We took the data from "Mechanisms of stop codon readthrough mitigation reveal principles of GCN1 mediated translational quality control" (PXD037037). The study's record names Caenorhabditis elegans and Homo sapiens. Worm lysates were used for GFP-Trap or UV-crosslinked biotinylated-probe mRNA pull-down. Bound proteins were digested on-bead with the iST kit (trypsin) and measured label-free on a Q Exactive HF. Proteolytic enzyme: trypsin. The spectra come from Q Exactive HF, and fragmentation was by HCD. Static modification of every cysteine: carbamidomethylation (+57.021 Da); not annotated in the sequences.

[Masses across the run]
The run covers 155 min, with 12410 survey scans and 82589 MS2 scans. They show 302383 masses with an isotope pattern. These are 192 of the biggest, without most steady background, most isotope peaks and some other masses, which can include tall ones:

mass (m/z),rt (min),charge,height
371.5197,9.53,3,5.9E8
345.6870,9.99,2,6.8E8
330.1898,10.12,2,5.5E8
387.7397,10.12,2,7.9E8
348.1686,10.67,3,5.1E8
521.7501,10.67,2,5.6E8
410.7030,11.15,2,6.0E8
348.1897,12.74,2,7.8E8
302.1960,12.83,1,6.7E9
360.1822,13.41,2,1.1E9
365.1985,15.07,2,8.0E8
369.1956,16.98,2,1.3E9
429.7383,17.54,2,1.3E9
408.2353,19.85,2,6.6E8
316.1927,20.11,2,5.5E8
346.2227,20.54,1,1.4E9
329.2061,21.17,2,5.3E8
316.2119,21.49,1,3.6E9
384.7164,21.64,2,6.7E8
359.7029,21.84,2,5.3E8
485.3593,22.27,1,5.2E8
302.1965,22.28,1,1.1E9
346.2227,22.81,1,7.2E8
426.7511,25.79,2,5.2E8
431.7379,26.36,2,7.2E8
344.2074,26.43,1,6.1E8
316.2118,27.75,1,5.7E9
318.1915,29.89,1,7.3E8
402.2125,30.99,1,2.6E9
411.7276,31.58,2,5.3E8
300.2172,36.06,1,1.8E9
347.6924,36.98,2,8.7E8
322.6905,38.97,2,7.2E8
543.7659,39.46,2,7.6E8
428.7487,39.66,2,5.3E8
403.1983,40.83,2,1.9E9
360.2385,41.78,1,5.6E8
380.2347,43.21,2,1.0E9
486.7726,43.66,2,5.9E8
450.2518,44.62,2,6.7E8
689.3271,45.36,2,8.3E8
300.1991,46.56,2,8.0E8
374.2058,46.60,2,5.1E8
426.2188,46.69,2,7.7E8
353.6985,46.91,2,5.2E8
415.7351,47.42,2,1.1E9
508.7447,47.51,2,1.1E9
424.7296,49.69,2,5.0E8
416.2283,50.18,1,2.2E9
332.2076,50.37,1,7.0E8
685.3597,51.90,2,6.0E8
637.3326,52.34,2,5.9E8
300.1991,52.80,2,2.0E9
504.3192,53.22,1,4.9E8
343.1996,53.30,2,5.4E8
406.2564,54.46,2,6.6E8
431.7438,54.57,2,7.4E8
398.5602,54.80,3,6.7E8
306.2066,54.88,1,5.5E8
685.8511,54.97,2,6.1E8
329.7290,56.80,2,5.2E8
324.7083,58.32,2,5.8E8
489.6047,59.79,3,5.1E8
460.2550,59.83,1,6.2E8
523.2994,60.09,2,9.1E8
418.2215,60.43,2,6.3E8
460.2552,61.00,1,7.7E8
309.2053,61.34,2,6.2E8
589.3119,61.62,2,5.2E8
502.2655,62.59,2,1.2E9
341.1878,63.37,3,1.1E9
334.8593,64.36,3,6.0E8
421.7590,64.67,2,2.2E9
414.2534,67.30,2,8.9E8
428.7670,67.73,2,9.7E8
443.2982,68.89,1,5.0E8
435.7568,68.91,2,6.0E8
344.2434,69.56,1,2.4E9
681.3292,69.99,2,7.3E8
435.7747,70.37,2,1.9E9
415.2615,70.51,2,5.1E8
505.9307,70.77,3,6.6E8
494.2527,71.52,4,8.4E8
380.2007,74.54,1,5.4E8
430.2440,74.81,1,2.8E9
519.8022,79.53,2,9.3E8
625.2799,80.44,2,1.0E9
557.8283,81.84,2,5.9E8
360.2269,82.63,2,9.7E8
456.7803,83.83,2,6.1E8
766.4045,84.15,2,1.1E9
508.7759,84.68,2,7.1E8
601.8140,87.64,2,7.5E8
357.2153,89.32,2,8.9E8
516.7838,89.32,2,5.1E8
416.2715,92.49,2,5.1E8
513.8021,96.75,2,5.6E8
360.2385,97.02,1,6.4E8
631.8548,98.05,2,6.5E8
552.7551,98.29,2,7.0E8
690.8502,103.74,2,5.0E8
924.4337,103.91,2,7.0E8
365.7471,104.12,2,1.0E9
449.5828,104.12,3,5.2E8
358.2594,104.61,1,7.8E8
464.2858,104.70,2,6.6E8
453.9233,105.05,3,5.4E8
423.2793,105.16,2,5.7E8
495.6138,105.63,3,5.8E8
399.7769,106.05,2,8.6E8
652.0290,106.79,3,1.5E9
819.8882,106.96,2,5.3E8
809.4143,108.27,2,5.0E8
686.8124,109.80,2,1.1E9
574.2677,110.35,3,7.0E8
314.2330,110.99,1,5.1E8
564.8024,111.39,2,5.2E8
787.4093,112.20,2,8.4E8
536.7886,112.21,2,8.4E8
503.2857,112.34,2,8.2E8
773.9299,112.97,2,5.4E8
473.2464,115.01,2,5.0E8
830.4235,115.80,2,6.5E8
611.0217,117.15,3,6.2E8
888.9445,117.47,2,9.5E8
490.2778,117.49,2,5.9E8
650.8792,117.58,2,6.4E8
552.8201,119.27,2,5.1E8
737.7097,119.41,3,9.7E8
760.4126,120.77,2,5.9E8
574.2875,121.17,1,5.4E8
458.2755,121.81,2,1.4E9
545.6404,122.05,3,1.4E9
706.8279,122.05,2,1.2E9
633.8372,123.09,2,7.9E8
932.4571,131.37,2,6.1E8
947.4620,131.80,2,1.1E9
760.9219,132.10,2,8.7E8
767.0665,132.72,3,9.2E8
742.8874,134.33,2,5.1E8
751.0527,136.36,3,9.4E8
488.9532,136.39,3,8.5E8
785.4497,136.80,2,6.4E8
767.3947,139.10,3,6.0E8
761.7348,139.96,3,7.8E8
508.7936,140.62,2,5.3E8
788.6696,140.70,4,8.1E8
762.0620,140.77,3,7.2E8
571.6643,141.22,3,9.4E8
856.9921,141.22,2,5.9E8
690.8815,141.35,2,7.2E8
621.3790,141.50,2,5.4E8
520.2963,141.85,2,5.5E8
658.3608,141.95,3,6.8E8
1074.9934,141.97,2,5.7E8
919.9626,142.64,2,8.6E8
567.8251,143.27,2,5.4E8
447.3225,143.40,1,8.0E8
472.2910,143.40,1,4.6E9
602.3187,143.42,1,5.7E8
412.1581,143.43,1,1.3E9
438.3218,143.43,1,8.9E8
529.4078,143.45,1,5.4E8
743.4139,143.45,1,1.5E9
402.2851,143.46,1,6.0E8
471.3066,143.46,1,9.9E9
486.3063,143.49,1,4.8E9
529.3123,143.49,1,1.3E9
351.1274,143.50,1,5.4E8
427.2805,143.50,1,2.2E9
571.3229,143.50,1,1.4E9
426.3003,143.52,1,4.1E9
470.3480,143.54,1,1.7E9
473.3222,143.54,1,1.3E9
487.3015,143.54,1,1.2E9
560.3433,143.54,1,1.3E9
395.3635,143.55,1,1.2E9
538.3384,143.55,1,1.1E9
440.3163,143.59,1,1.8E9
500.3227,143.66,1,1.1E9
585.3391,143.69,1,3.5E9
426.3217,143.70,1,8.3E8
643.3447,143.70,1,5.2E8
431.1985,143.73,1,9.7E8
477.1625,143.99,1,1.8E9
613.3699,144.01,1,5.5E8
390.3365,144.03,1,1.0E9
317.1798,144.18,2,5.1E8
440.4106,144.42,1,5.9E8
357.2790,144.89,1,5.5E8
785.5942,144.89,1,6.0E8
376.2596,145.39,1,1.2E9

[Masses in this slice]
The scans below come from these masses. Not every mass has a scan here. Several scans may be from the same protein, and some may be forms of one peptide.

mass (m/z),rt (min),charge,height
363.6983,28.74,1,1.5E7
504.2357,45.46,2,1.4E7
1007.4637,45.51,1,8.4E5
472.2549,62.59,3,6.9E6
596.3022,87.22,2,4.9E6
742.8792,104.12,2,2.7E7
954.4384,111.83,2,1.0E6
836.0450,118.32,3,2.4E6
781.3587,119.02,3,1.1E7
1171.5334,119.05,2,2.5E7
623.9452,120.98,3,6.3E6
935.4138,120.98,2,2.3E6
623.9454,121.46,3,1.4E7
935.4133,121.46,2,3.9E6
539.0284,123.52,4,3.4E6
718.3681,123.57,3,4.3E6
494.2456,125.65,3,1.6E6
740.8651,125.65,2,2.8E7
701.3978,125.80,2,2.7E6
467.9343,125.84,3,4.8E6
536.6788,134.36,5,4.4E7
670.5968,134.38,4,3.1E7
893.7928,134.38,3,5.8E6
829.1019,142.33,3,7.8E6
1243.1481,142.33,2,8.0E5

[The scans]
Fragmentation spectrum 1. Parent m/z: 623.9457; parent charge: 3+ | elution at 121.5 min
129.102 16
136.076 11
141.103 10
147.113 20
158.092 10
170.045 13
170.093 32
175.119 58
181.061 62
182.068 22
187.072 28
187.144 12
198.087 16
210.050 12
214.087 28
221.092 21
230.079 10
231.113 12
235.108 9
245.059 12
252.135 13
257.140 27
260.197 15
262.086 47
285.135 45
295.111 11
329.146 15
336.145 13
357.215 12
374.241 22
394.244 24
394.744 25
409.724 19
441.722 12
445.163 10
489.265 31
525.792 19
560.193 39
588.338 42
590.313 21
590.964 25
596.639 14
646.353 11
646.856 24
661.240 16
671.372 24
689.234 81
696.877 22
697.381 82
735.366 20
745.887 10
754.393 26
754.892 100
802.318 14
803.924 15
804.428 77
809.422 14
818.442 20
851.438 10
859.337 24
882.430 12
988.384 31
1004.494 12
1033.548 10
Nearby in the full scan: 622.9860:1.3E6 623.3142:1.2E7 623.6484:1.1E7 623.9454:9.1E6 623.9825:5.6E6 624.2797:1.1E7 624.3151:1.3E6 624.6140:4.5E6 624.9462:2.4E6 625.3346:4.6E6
Fragment ions:
147.113	y1
260.197	y2
374.241	y3
489.265	y4
588.338	y5
735.366	y6
882.430	y7
441.722	y7^2+
285.135	b2
445.163	b3
560.193	b4
689.234	b5
802.318	b6
859.337	b7
988.384	b8
129.102	y1-H2O
357.215	y3-NH3
671.372	y6-CH4SO
818.442	y7-CH4SO
409.724	y7-CH4SO^2+
257.140	a2
661.240	a5
329.146	internal-VDN
Top candidate: HFCDELGEFM[Oxidation]VDNLK
Posterior probability: 99%

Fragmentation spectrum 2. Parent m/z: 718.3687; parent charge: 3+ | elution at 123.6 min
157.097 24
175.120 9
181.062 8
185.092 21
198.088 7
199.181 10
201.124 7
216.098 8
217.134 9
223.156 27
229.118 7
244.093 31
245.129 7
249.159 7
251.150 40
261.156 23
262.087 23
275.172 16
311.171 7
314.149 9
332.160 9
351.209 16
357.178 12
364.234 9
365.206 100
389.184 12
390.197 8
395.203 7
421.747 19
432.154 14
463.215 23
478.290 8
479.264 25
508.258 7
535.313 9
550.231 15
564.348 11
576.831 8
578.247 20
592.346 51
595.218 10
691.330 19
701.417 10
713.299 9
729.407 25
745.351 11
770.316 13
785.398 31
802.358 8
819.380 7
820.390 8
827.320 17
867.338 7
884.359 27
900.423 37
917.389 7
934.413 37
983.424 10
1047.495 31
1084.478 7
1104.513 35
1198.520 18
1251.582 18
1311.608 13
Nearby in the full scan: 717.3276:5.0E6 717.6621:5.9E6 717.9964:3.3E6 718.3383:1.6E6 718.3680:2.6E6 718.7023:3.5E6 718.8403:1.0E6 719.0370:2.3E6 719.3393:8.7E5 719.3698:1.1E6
Fragment ions:
275.172	y3
390.197	y4
550.231	y5
713.299	y6
770.316	y7
884.359	y8
983.424	y9
1084.478	y10
1198.520	y11
1311.608	y12
251.150	b2
364.234	b3
479.264	b4
592.346	b5
729.407	b6
365.206	b6^2+
421.747	b7^2+
478.290	b8^2+
535.313	b9^2+
201.124	y2-NH3
867.338	y8-NH3
576.831	b10-H2O^2+
223.156	a2
564.348	a5
198.088	internal-NT-H2O
216.098	internal-NT
229.118	internal-ID
244.093	internal-DGA
Top candidate: HLIDLHIINTVNGYCDGAK
Posterior probability: 99%

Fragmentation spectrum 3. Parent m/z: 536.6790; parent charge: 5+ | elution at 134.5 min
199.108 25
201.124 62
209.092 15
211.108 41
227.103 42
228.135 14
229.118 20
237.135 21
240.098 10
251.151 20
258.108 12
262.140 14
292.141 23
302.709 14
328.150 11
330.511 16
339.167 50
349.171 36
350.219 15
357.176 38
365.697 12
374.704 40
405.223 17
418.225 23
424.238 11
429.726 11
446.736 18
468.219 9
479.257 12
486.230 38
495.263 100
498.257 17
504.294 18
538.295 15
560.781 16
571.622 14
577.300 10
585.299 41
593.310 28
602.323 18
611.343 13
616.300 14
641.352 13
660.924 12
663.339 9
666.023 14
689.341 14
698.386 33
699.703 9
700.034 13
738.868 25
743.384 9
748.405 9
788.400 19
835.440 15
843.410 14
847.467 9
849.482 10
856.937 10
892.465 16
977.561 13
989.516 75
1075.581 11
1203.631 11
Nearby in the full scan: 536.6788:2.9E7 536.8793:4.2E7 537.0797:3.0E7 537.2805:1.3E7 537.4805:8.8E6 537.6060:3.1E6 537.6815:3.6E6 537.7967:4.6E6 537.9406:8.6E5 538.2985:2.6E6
Fragment ions:
262.140	y2
349.171	y3
486.230	y4
585.299	y5
698.386	y6
835.440	y7
418.225	y7^2+
892.465	y8
446.736	y8^2+
989.516	y9
495.263	y9^2+
330.511	y9^3+
560.781	y10^2+
689.341	y12^2+
738.868	y13^2+
788.400	y14^2+
856.937	y15^2+
571.622	y15^3+
666.023	y18^3+
699.703	y19^3+
229.118	b2
357.176	b3
1203.631	b11
602.323	b11^2+
468.219	y4-H2O
616.300	y11-NH3^2+
211.108	b2-H2O
339.167	b3-H2O
593.310	b11-H2O^2+
201.124	a2
199.108	internal-PE-CO
209.092	internal-PE-H2O
227.103	internal-PE
228.135	internal-VQ
237.135	internal-HV
240.098	internal-EQ-H2O
251.151	internal-IH
258.108	internal-EQ
292.141	internal-PGH
328.150	internal-PET
350.219	internal-IHV
405.223	internal-PGHI
498.257	internal-PETGI
504.294	internal-PGHIV
611.343	internal-PETGII
641.352	internal-PGHIVH
700.034	y19^3+ iso1
Top candidate: EVQPETGIIHVVEQMPGHIVHSDK
Posterior probability: 99%

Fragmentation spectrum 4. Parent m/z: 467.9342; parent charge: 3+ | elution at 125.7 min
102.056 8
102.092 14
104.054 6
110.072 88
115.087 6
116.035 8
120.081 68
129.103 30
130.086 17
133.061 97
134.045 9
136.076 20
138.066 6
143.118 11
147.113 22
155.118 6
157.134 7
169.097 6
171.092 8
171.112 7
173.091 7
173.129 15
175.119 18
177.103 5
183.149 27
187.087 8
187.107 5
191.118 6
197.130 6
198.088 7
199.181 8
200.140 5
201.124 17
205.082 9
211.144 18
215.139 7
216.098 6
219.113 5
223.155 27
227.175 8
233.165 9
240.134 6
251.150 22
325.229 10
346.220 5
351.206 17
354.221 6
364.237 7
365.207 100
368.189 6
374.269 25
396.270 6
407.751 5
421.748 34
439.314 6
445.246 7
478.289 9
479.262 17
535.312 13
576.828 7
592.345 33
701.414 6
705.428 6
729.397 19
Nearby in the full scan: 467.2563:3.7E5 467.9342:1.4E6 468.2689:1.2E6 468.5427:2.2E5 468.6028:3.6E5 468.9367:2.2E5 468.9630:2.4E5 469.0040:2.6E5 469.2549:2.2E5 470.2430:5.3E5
Compared with scan 2, the neutral mass is about 751.30 Da lighter. The peaks in common include that scan's b3, b4, b5, b6, b6^2+, b7^2+, b8^2+ and b9^2+. Moved by the same mass: that scan's y8 to 133.061 (y1 here).
Fragment ions:
133.061	y1
251.150	b2
364.237	b3
479.262	b4
240.134	b4^2+
592.345	b5
729.397	b6
365.207	b6^2+
421.748	b7^2+
478.289	b8^2+
535.312	b9^2+
116.035	y1-NH3
346.220	b3-H2O
576.828	b10-H2O^2+
223.155	a2
701.414	a6
173.129	internal-TV-CO
198.088	internal-NT-H2O
199.181	internal-LI-CO
201.124	internal-TV
216.098	internal-NT
227.175	internal-LI
110.072	imm H
Top candidate: HLIDLHIINTVN
Posterior probability: 99%

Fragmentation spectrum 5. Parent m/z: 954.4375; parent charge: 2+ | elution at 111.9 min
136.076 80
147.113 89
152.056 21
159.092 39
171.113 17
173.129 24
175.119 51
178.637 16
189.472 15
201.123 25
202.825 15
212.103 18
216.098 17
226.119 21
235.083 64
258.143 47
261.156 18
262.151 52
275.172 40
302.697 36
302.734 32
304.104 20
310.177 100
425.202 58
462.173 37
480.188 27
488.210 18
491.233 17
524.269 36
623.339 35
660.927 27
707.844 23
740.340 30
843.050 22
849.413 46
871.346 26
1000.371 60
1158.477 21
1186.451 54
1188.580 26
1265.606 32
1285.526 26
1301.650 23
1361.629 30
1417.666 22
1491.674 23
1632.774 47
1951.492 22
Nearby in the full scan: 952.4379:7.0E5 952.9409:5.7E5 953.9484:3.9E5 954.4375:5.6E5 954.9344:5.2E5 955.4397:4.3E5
Fragment ions:
147.113	y1
310.177	y2
425.202	y3
524.269	y4
623.339	y5
1265.606	y10
235.083	b2
480.188	b5
871.346	b8
1000.371	b9
1186.451	b10
1285.526	b11
304.104	b3-H2O
462.173	b5-H2O
136.076	imm Y
159.092	imm W
Top candidate: HN[Ammonia-loss]SGTYNNEWVVVDYK
Posterior probability: 75%
Next best: something unlisted [25%]

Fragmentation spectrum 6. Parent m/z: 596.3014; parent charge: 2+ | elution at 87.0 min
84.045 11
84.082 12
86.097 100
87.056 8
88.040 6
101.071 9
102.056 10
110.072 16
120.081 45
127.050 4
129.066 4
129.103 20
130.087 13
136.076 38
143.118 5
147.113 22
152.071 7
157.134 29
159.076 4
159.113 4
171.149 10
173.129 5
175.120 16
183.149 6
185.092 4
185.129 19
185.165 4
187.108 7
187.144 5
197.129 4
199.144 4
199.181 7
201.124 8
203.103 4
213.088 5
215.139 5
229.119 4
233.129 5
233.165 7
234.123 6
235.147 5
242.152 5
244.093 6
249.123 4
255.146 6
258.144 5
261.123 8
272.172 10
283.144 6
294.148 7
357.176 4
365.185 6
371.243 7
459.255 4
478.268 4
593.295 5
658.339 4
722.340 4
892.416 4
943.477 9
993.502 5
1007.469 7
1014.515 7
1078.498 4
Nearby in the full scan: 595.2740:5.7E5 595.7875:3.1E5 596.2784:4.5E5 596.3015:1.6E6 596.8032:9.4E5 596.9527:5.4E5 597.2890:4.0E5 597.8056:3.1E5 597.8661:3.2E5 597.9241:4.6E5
Fragment ions:
147.113	y1
294.148	y2
365.185	y3
478.268	y4
593.295	y5
722.340	y6
1007.469	y9
1078.498	y10
185.129	b2
242.152	b3
357.176	b4
129.103	y1-H2O
130.087	y1-NH3
658.339	y6-CH4SO
943.477	y9-CH4SO
1014.515	y10-CH4SO
157.134	a2
244.093	internal-AGD
84.045	imm E-H2O
84.082	imm K-NH3
86.097	imm L/I
88.040	imm D
102.056	imm E
Top candidate: IAGDLEDLAM[Oxidation]K
Posterior probability: 99%

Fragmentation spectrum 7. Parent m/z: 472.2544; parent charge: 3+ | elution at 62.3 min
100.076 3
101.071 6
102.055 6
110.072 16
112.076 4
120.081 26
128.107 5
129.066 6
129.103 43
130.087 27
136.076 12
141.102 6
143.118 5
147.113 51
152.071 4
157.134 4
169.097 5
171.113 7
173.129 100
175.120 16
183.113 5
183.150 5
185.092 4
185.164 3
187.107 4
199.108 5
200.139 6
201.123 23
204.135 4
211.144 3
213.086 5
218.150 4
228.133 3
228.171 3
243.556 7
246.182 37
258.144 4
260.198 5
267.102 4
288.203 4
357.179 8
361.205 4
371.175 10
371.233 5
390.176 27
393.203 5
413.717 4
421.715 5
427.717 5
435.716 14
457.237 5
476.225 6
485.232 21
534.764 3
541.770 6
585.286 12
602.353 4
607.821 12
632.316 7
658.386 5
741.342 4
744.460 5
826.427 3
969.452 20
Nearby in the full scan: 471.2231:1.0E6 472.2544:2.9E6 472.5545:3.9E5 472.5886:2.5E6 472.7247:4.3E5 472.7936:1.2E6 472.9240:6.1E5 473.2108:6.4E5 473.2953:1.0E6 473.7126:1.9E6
Fragment ions:
147.113	y1
246.182	y2
361.205	y3
602.353	y6
427.717	y8^2+
607.821	y11^2+
201.123	b2
258.144	b3
435.716	b8^2+
585.286	b11^2+
129.103	y1-H2O
130.087	y1-NH3
228.171	y2-H2O
183.113	b2-H2O
173.129	a2
101.071	internal-GA-CO
129.066	internal-GA
143.118	internal-LG-CO
171.113	internal-LG
357.179	internal-GAID
476.225	internal-GFRD
110.072	imm H
120.081	imm F
Top candidate: SLGFRDHGAIDVK
Posterior probability: 99%

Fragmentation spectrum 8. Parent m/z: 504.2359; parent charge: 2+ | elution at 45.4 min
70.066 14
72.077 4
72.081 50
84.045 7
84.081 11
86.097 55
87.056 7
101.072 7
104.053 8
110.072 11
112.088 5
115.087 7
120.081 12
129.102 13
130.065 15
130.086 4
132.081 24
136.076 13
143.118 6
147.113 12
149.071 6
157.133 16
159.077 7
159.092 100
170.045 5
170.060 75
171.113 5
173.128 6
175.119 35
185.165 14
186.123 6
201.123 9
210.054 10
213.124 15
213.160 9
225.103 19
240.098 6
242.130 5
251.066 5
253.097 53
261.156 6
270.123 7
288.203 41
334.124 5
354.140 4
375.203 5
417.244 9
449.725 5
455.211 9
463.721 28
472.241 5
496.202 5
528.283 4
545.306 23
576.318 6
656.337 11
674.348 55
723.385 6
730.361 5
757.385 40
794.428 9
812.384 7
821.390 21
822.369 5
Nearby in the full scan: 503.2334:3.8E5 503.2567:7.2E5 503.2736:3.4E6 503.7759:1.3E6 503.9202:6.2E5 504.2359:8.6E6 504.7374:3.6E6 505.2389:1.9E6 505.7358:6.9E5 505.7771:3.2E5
Fragment ions:
175.119	y1
288.203	y2
417.244	y3
545.306	y4
674.348	y5
821.390	y6
334.124	b2
528.283	y4-NH3
656.337	y5-H2O
757.385	y6-CH4SO
270.123	b2-CH4SO
84.045	imm E-H2O
86.097	imm L/I
101.072	imm Q
104.053	imm M
112.088	imm R-NH3
159.092	imm W
Top candidate: WM[Oxidation]EQEIR
Posterior probability: 99%

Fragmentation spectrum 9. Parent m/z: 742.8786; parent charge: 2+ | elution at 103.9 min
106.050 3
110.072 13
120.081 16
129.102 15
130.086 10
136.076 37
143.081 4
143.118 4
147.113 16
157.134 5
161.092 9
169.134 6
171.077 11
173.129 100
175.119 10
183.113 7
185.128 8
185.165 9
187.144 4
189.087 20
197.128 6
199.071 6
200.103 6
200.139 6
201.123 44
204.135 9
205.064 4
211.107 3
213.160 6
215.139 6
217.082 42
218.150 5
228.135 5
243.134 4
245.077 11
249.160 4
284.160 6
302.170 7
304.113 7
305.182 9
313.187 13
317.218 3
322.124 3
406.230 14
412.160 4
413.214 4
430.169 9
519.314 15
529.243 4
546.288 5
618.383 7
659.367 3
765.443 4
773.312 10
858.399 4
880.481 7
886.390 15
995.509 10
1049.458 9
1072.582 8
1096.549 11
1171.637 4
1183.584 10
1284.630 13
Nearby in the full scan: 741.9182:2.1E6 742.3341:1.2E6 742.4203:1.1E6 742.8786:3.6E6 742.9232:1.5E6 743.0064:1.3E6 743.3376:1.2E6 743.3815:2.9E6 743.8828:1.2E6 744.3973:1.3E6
Fragment ions:
147.113	y1
218.150	y2
305.182	y3
406.230	y4
519.314	y5
618.383	y6
765.443	y7
880.481	y8
995.509	y9
1096.549	y10
1183.584	y11
1284.630	y12
201.123	b2
302.170	b3
129.102	y1-H2O
130.086	y1-NH3
200.139	y2-H2O
183.113	b2-H2O
284.160	b3-H2O
173.129	a2
161.092	internal-TS-CO
171.077	internal-TS-H2O
185.165	internal-VL-CO
187.144	internal-IT-CO
189.087	internal-TS
197.128	internal-IT-H2O
199.071	internal-TD-H2O
213.160	internal-VL
215.139	internal-IT
217.082	internal-TD
304.113	internal-STD
120.081	imm F
Top candidate: SITSTDDFVLTSAK
Posterior probability: 99%

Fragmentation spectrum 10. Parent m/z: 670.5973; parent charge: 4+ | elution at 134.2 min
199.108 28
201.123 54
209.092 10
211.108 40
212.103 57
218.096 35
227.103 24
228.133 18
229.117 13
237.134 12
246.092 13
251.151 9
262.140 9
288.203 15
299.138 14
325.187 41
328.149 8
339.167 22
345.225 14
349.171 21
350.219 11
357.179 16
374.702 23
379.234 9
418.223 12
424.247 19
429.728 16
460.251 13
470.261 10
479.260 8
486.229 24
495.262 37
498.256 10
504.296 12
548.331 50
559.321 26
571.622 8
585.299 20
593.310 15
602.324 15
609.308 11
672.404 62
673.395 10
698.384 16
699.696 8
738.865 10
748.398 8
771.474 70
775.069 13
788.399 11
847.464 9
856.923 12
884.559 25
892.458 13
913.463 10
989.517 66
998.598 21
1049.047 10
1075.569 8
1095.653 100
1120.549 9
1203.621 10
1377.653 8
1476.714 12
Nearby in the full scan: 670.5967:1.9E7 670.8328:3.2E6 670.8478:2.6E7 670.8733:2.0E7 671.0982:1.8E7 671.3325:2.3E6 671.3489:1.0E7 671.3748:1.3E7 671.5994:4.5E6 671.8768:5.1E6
Same neutral mass as scan 3, in a different charge state and at about the same time. The peaks in common include scan 3's y8, y9, y9^2+, y13^2+, y14^2+, y15^2+, y15^3+ and y19^3+.
Fragment ions:
262.140	y2
349.171	y3
486.229	y4
585.299	y5
698.384	y6
418.223	y7^2+
892.458	y8
989.517	y9
495.262	y9^2+
1120.549	y10
1377.653	y12
1476.714	y13
738.865	y13^2+
788.399	y14^2+
856.923	y15^2+
571.622	y15^3+
913.463	y16^2+
609.308	y16^3+
1049.047	y19^2+
699.696	y19^3+
775.069	y21^3+
229.117	b2
357.179	b3
1203.621	b11
602.324	b11^2+
211.108	b2-H2O
339.167	b3-H2O
593.310	b11-H2O^2+
201.123	a2
325.187	internal-VQP
328.149	internal-PET
350.219	internal-IHV
498.256	internal-PETGI
Top candidate: EVQPETGIIHVVEQMPGHIVHSDK
Posterior probability: 99%

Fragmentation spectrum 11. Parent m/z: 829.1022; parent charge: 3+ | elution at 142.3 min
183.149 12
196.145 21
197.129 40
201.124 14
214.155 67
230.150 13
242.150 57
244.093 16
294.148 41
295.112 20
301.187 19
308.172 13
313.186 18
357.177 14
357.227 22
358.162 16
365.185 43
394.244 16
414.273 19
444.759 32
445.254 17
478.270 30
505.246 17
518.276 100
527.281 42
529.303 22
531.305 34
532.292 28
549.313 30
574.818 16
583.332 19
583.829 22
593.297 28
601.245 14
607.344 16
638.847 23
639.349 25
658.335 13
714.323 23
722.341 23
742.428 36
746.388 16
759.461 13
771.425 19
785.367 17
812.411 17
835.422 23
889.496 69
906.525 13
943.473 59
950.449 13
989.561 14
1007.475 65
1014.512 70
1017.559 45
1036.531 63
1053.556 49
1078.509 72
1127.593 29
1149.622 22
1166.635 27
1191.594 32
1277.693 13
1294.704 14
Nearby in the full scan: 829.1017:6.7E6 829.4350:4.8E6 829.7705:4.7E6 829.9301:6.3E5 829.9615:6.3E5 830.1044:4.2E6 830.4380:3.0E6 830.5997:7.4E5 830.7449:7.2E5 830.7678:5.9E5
Against scan 6, the neutral mass is about 1293.70 Da heavier. Shared peaks include that scan's y2, y3, y4, y5, y6, y9 and y10.
Fragment ions:
294.148	y2
365.185	y3
478.270	y4
593.297	y5
722.341	y6
835.422	y7
950.449	y8
1007.475	y9
1078.509	y10
1191.594	y11
242.150	b2
313.186	b3
549.313	b5
759.461	b7
906.525	b8
1053.556	b9
527.281	b9^2+
1166.635	b10
583.829	b10^2+
1294.704	b11
230.150	y2-CH4SO
301.187	y3-CH4SO
414.273	y4-CH4SO
771.425	y7-CH4SO
943.473	y9-CH4SO
1014.512	y10-CH4SO
1127.593	y11-CH4SO
394.244	b4-H2O
531.305	b5-H2O
532.292	b5-NH3
742.428	b7-NH3
889.496	b8-NH3
444.759	b8-H2O^2+
445.254	b8-NH3^2+
989.561	b9-CH4SO
1036.531	b9-NH3
518.276	b9-H2O^2+
1149.622	b10-NH3
574.818	b10-H2O^2+
638.847	b11-H2O^2+
214.155	a2
244.093	internal-AGD
295.112	internal-FM[Oxidation]
308.172	internal-AVH
357.177	internal-IAGD
358.162	internal-DLE
505.246	internal-PIFM[Oxidation]
746.388	internal-PIFM[Oxidation]IQ
639.349	b11-H2O^2+ iso1
Top candidate: QIAVHPIFM[Oxidation]IQIAGDLEDLAM[Oxidation]K
Posterior probability: 99%

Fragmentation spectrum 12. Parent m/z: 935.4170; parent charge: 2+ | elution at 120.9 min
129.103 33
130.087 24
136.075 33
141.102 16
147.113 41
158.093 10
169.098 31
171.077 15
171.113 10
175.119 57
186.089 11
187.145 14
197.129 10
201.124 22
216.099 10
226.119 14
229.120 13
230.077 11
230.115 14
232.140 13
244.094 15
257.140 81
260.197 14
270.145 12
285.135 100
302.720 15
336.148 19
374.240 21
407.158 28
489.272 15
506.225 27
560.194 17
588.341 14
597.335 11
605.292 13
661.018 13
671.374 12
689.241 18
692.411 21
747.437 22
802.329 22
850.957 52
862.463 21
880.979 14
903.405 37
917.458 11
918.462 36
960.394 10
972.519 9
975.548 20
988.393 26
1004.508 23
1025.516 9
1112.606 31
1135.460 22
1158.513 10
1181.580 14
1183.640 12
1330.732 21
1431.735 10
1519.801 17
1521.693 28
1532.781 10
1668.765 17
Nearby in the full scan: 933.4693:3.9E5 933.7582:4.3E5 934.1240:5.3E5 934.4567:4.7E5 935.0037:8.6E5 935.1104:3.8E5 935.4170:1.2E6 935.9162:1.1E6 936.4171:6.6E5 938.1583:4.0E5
The same neutral mass as scan 1, at another charge. The peaks in common include that scan's b5, b6, b8, y1, y2, y3, y4 and y5.
Fragment ions:
147.113	y1
260.197	y2
374.240	y3
489.272	y4
588.341	y5
1181.580	y10
285.135	b2
560.194	b4
689.241	b5
802.329	b6
988.393	b8
1135.460	b9
129.103	y1-H2O
130.087	y1-NH3
671.374	y6-CH4SO
1004.508	y9-CH4SO
1521.693	y13-CH4SO
1668.765	y14-CH4SO
257.140	a2
960.394	a8
Top candidate: HFCDELGEFM[Oxidation]VDNLK
Posterior probability: 99%

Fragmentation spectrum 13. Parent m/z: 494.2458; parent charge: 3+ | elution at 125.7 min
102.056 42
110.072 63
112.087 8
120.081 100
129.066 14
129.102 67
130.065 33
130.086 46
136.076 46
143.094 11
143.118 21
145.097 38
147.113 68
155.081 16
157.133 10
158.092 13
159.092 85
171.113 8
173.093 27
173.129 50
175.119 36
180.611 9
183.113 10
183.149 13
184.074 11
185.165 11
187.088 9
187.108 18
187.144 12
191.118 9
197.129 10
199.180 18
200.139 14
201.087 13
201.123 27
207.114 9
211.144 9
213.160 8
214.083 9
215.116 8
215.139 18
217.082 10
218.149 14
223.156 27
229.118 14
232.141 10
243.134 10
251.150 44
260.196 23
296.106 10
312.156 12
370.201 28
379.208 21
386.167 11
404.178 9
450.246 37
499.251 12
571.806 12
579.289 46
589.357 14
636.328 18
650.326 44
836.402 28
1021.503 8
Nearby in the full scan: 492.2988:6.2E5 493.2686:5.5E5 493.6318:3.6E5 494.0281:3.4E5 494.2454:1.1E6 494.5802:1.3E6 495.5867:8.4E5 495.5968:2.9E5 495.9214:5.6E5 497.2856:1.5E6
Fragment ions:
175.119	y1
232.141	y2
379.208	y3
450.246	y4
579.289	y5
650.326	y6
836.402	y7
173.093	b2
404.178	b5
158.092	y1-NH3
215.116	y2-NH3
155.081	b2-H2O
386.167	b5-H2O
499.251	b6-H2O
145.097	a2
102.056	imm E
112.087	imm R-NH3
120.081	imm F
159.092	imm W
Top candidate: TASSGLQWAEAFGR
Posterior probability: 99%

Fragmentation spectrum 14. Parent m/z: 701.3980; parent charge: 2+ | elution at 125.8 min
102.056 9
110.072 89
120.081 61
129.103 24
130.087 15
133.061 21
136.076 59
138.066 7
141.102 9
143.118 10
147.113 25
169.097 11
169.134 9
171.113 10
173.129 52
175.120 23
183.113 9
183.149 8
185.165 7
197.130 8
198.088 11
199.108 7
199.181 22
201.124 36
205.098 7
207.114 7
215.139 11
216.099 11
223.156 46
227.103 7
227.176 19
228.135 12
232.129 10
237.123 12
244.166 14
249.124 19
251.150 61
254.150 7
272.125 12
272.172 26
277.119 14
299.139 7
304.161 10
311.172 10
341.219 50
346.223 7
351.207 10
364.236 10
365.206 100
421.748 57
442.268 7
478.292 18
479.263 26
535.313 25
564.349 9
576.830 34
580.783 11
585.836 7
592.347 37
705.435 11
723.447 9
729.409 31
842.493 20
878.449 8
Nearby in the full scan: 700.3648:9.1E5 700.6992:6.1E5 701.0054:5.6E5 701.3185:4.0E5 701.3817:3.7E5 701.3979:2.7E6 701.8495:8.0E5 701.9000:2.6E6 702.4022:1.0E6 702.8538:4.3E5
The same neutral mass as scan 4, in a different charge state and at about the same time. The peaks in common include that scan's b4, b5, b6, b6^2+, b7^2+, b8^2+, b9^2+ and y1.
Fragment ions:
133.061	y1
232.129	y2
251.150	b2
364.236	b3
479.263	b4
592.347	b5
729.409	b6
365.206	b6^2+
842.493	b7
421.748	b7^2+
478.292	b8^2+
535.313	b9^2+
585.836	b10^2+
346.223	b3-H2O
576.830	b10-H2O^2+
223.156	a2
564.349	a5
173.129	internal-TV-CO
183.113	internal-TV-H2O
198.088	internal-NT-H2O
199.181	internal-LI-CO
201.124	internal-TV
216.099	internal-NT
227.176	internal-LI
228.135	internal-IN
341.219	internal-IIN
442.268	internal-IINT
110.072	imm H
Top candidate: HLIDLHIINTVN
Posterior probability: 99%

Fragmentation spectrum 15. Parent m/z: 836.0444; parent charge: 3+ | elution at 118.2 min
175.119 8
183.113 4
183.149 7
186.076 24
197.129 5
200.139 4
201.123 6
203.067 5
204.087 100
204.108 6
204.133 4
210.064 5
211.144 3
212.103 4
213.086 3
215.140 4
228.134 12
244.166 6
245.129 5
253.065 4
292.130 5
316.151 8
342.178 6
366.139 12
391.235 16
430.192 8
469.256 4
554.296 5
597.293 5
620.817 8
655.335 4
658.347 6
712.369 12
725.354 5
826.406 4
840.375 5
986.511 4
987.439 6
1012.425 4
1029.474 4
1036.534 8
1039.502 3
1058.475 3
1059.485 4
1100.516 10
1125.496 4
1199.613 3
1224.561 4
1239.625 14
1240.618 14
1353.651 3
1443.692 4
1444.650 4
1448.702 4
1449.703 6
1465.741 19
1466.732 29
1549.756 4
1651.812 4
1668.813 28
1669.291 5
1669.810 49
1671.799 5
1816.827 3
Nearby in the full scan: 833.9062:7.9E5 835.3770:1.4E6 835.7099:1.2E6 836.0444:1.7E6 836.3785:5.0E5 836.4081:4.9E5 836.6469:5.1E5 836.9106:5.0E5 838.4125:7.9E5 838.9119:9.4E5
Fragment ions:
391.235	y3
554.296	y4
655.335	y5
712.369	y6
826.406	y7
1036.534	y9
203.067	b2
316.151	b3
430.192	b4
1058.475	b10-NH3
186.076	ox HexNAc-H2O
204.087	ox HexNAc
366.139	ox HexHexNAc
1465.741	Y0
1668.813	Y1
183.149	internal-PL-CO
200.139	internal-LN-CO
211.144	internal-PL
212.103	internal-NP
228.134	internal-LN
245.129	internal-PF
1059.485	b10-NH3 iso1
1466.732	Y0 iso1
1669.810	Y1 iso1
Top candidate: SDLNPLNGTYPFK carrying about 1038 Da of N-glycan of unsettled composition, taking the precursor as the M+2 isotope peak
Posterior probability: 90%

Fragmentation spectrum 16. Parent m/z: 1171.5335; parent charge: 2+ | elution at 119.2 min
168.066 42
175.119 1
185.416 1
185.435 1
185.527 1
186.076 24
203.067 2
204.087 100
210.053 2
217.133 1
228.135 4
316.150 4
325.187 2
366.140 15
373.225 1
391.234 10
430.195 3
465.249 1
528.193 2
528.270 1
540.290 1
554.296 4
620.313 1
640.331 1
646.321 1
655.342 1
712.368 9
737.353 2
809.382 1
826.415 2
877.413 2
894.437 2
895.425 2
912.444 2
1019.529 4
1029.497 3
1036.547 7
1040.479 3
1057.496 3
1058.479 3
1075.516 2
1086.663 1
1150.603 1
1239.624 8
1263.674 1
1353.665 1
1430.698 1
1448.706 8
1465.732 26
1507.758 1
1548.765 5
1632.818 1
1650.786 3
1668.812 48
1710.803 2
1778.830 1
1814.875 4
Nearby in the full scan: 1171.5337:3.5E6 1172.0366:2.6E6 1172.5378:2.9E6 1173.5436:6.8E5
Fragment ions:
391.234	y3
554.296	y4
655.342	y5
712.368	y6
826.415	y7
1036.547	y9
1263.674	y11
203.067	b2
316.150	b3
430.195	b4
640.331	b6
912.444	b9
1075.516	b10
373.225	y3-H2O
809.382	y7-NH3
1019.529	y9-NH3
737.353	b7-NH3
894.437	b9-H2O
895.425	b9-NH3
1057.496	b10-H2O
1058.479	b10-NH3
168.066	ox HexNAc-2H2O
186.076	ox HexNAc-H2O
204.087	ox HexNAc
366.140	ox HexHexNAc
528.193	ox Hex2HexNAc
1465.732	Y0
1668.812	Y1
1814.875	Y1+Fuc
228.135	internal-LN
325.187	internal-LNP
646.321	internal-PLNGTY
Top candidate: SDLNPLN[Glycan:HexNAc2Hex2Fuc1]GTYPFK
Posterior probability: 90%

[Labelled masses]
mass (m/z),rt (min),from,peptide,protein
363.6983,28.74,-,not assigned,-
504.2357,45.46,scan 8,WM[Oxidation]EQEIR,Y37D8A.2
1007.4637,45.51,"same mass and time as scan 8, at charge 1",WM[Oxidation]EQEIR,Y37D8A.2
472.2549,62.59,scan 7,SLGFRDHGAIDVK,Y37D8A.2
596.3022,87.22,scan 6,IAGDLEDLAM[Oxidation]K,Y37D8A.2
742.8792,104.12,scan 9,SITSTDDFVLTSAK,Y37D8A.2
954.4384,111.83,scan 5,HN[Ammonia-loss]SGTYNNEWVVVDYK (uncertain),"Y37D8A.2, if the peptide is right"
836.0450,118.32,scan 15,"SDLNPLNGTYPFK with an N-glycan of about 1038 Da, composition not settled, taking the precursor as the M+2 isotope peak",Y37D8A.2
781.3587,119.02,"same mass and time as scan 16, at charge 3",SDLNPLN[Glycan:HexNAc2Hex2Fuc1]GTYPFK,Y37D8A.2
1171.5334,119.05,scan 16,SDLNPLN[Glycan:HexNAc2Hex2Fuc1]GTYPFK,Y37D8A.2
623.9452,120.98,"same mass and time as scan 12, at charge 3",HFCDELGEFM[Oxidation]VDNLK,Y37D8A.2
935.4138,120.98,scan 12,HFCDELGEFM[Oxidation]VDNLK,Y37D8A.2
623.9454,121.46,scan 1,HFCDELGEFM[Oxidation]VDNLK,Y37D8A.2
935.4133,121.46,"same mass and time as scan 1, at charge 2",HFCDELGEFM[Oxidation]VDNLK,Y37D8A.2
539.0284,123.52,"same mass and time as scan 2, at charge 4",HLIDLHIINTVNGYCDGAK,Y37D8A.2
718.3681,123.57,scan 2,HLIDLHIINTVNGYCDGAK,Y37D8A.2
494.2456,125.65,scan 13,TASSGLQWAEAFGR,Y37D8A.2
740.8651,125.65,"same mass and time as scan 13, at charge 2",TASSGLQWAEAFGR,Y37D8A.2
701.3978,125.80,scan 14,HLIDLHIINTVN,Y37D8A.2
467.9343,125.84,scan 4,HLIDLHIINTVN,Y37D8A.2
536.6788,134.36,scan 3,EVQPETGIIHVVEQMPGHIVHSDK,Y37D8A.2
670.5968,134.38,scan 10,EVQPETGIIHVVEQMPGHIVHSDK,Y37D8A.2
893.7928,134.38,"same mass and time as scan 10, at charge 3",EVQPETGIIHVVEQMPGHIVHSDK,Y37D8A.2
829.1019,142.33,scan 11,QIAVHPIFM[Oxidation]IQIAGDLEDLAM[Oxidation]K,Y37D8A.2
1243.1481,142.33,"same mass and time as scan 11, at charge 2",QIAVHPIFM[Oxidation]IQIAGDLEDLAM[Oxidation]K,Y37D8A.2

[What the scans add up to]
- Scans 1, 2, 3, 4, 6, 7, 8, 9, 10, 11, 12, 13, 14, 15 and 16: 11 peptides of Putative phospholipase B-like 1 (Y37D8A.2, Q9XWV2). These scans cover residues 97-137, 174-195, 264-277, 313-326, 349-372 and 467-492 of its 571 residues. Scan 5 may belong here too.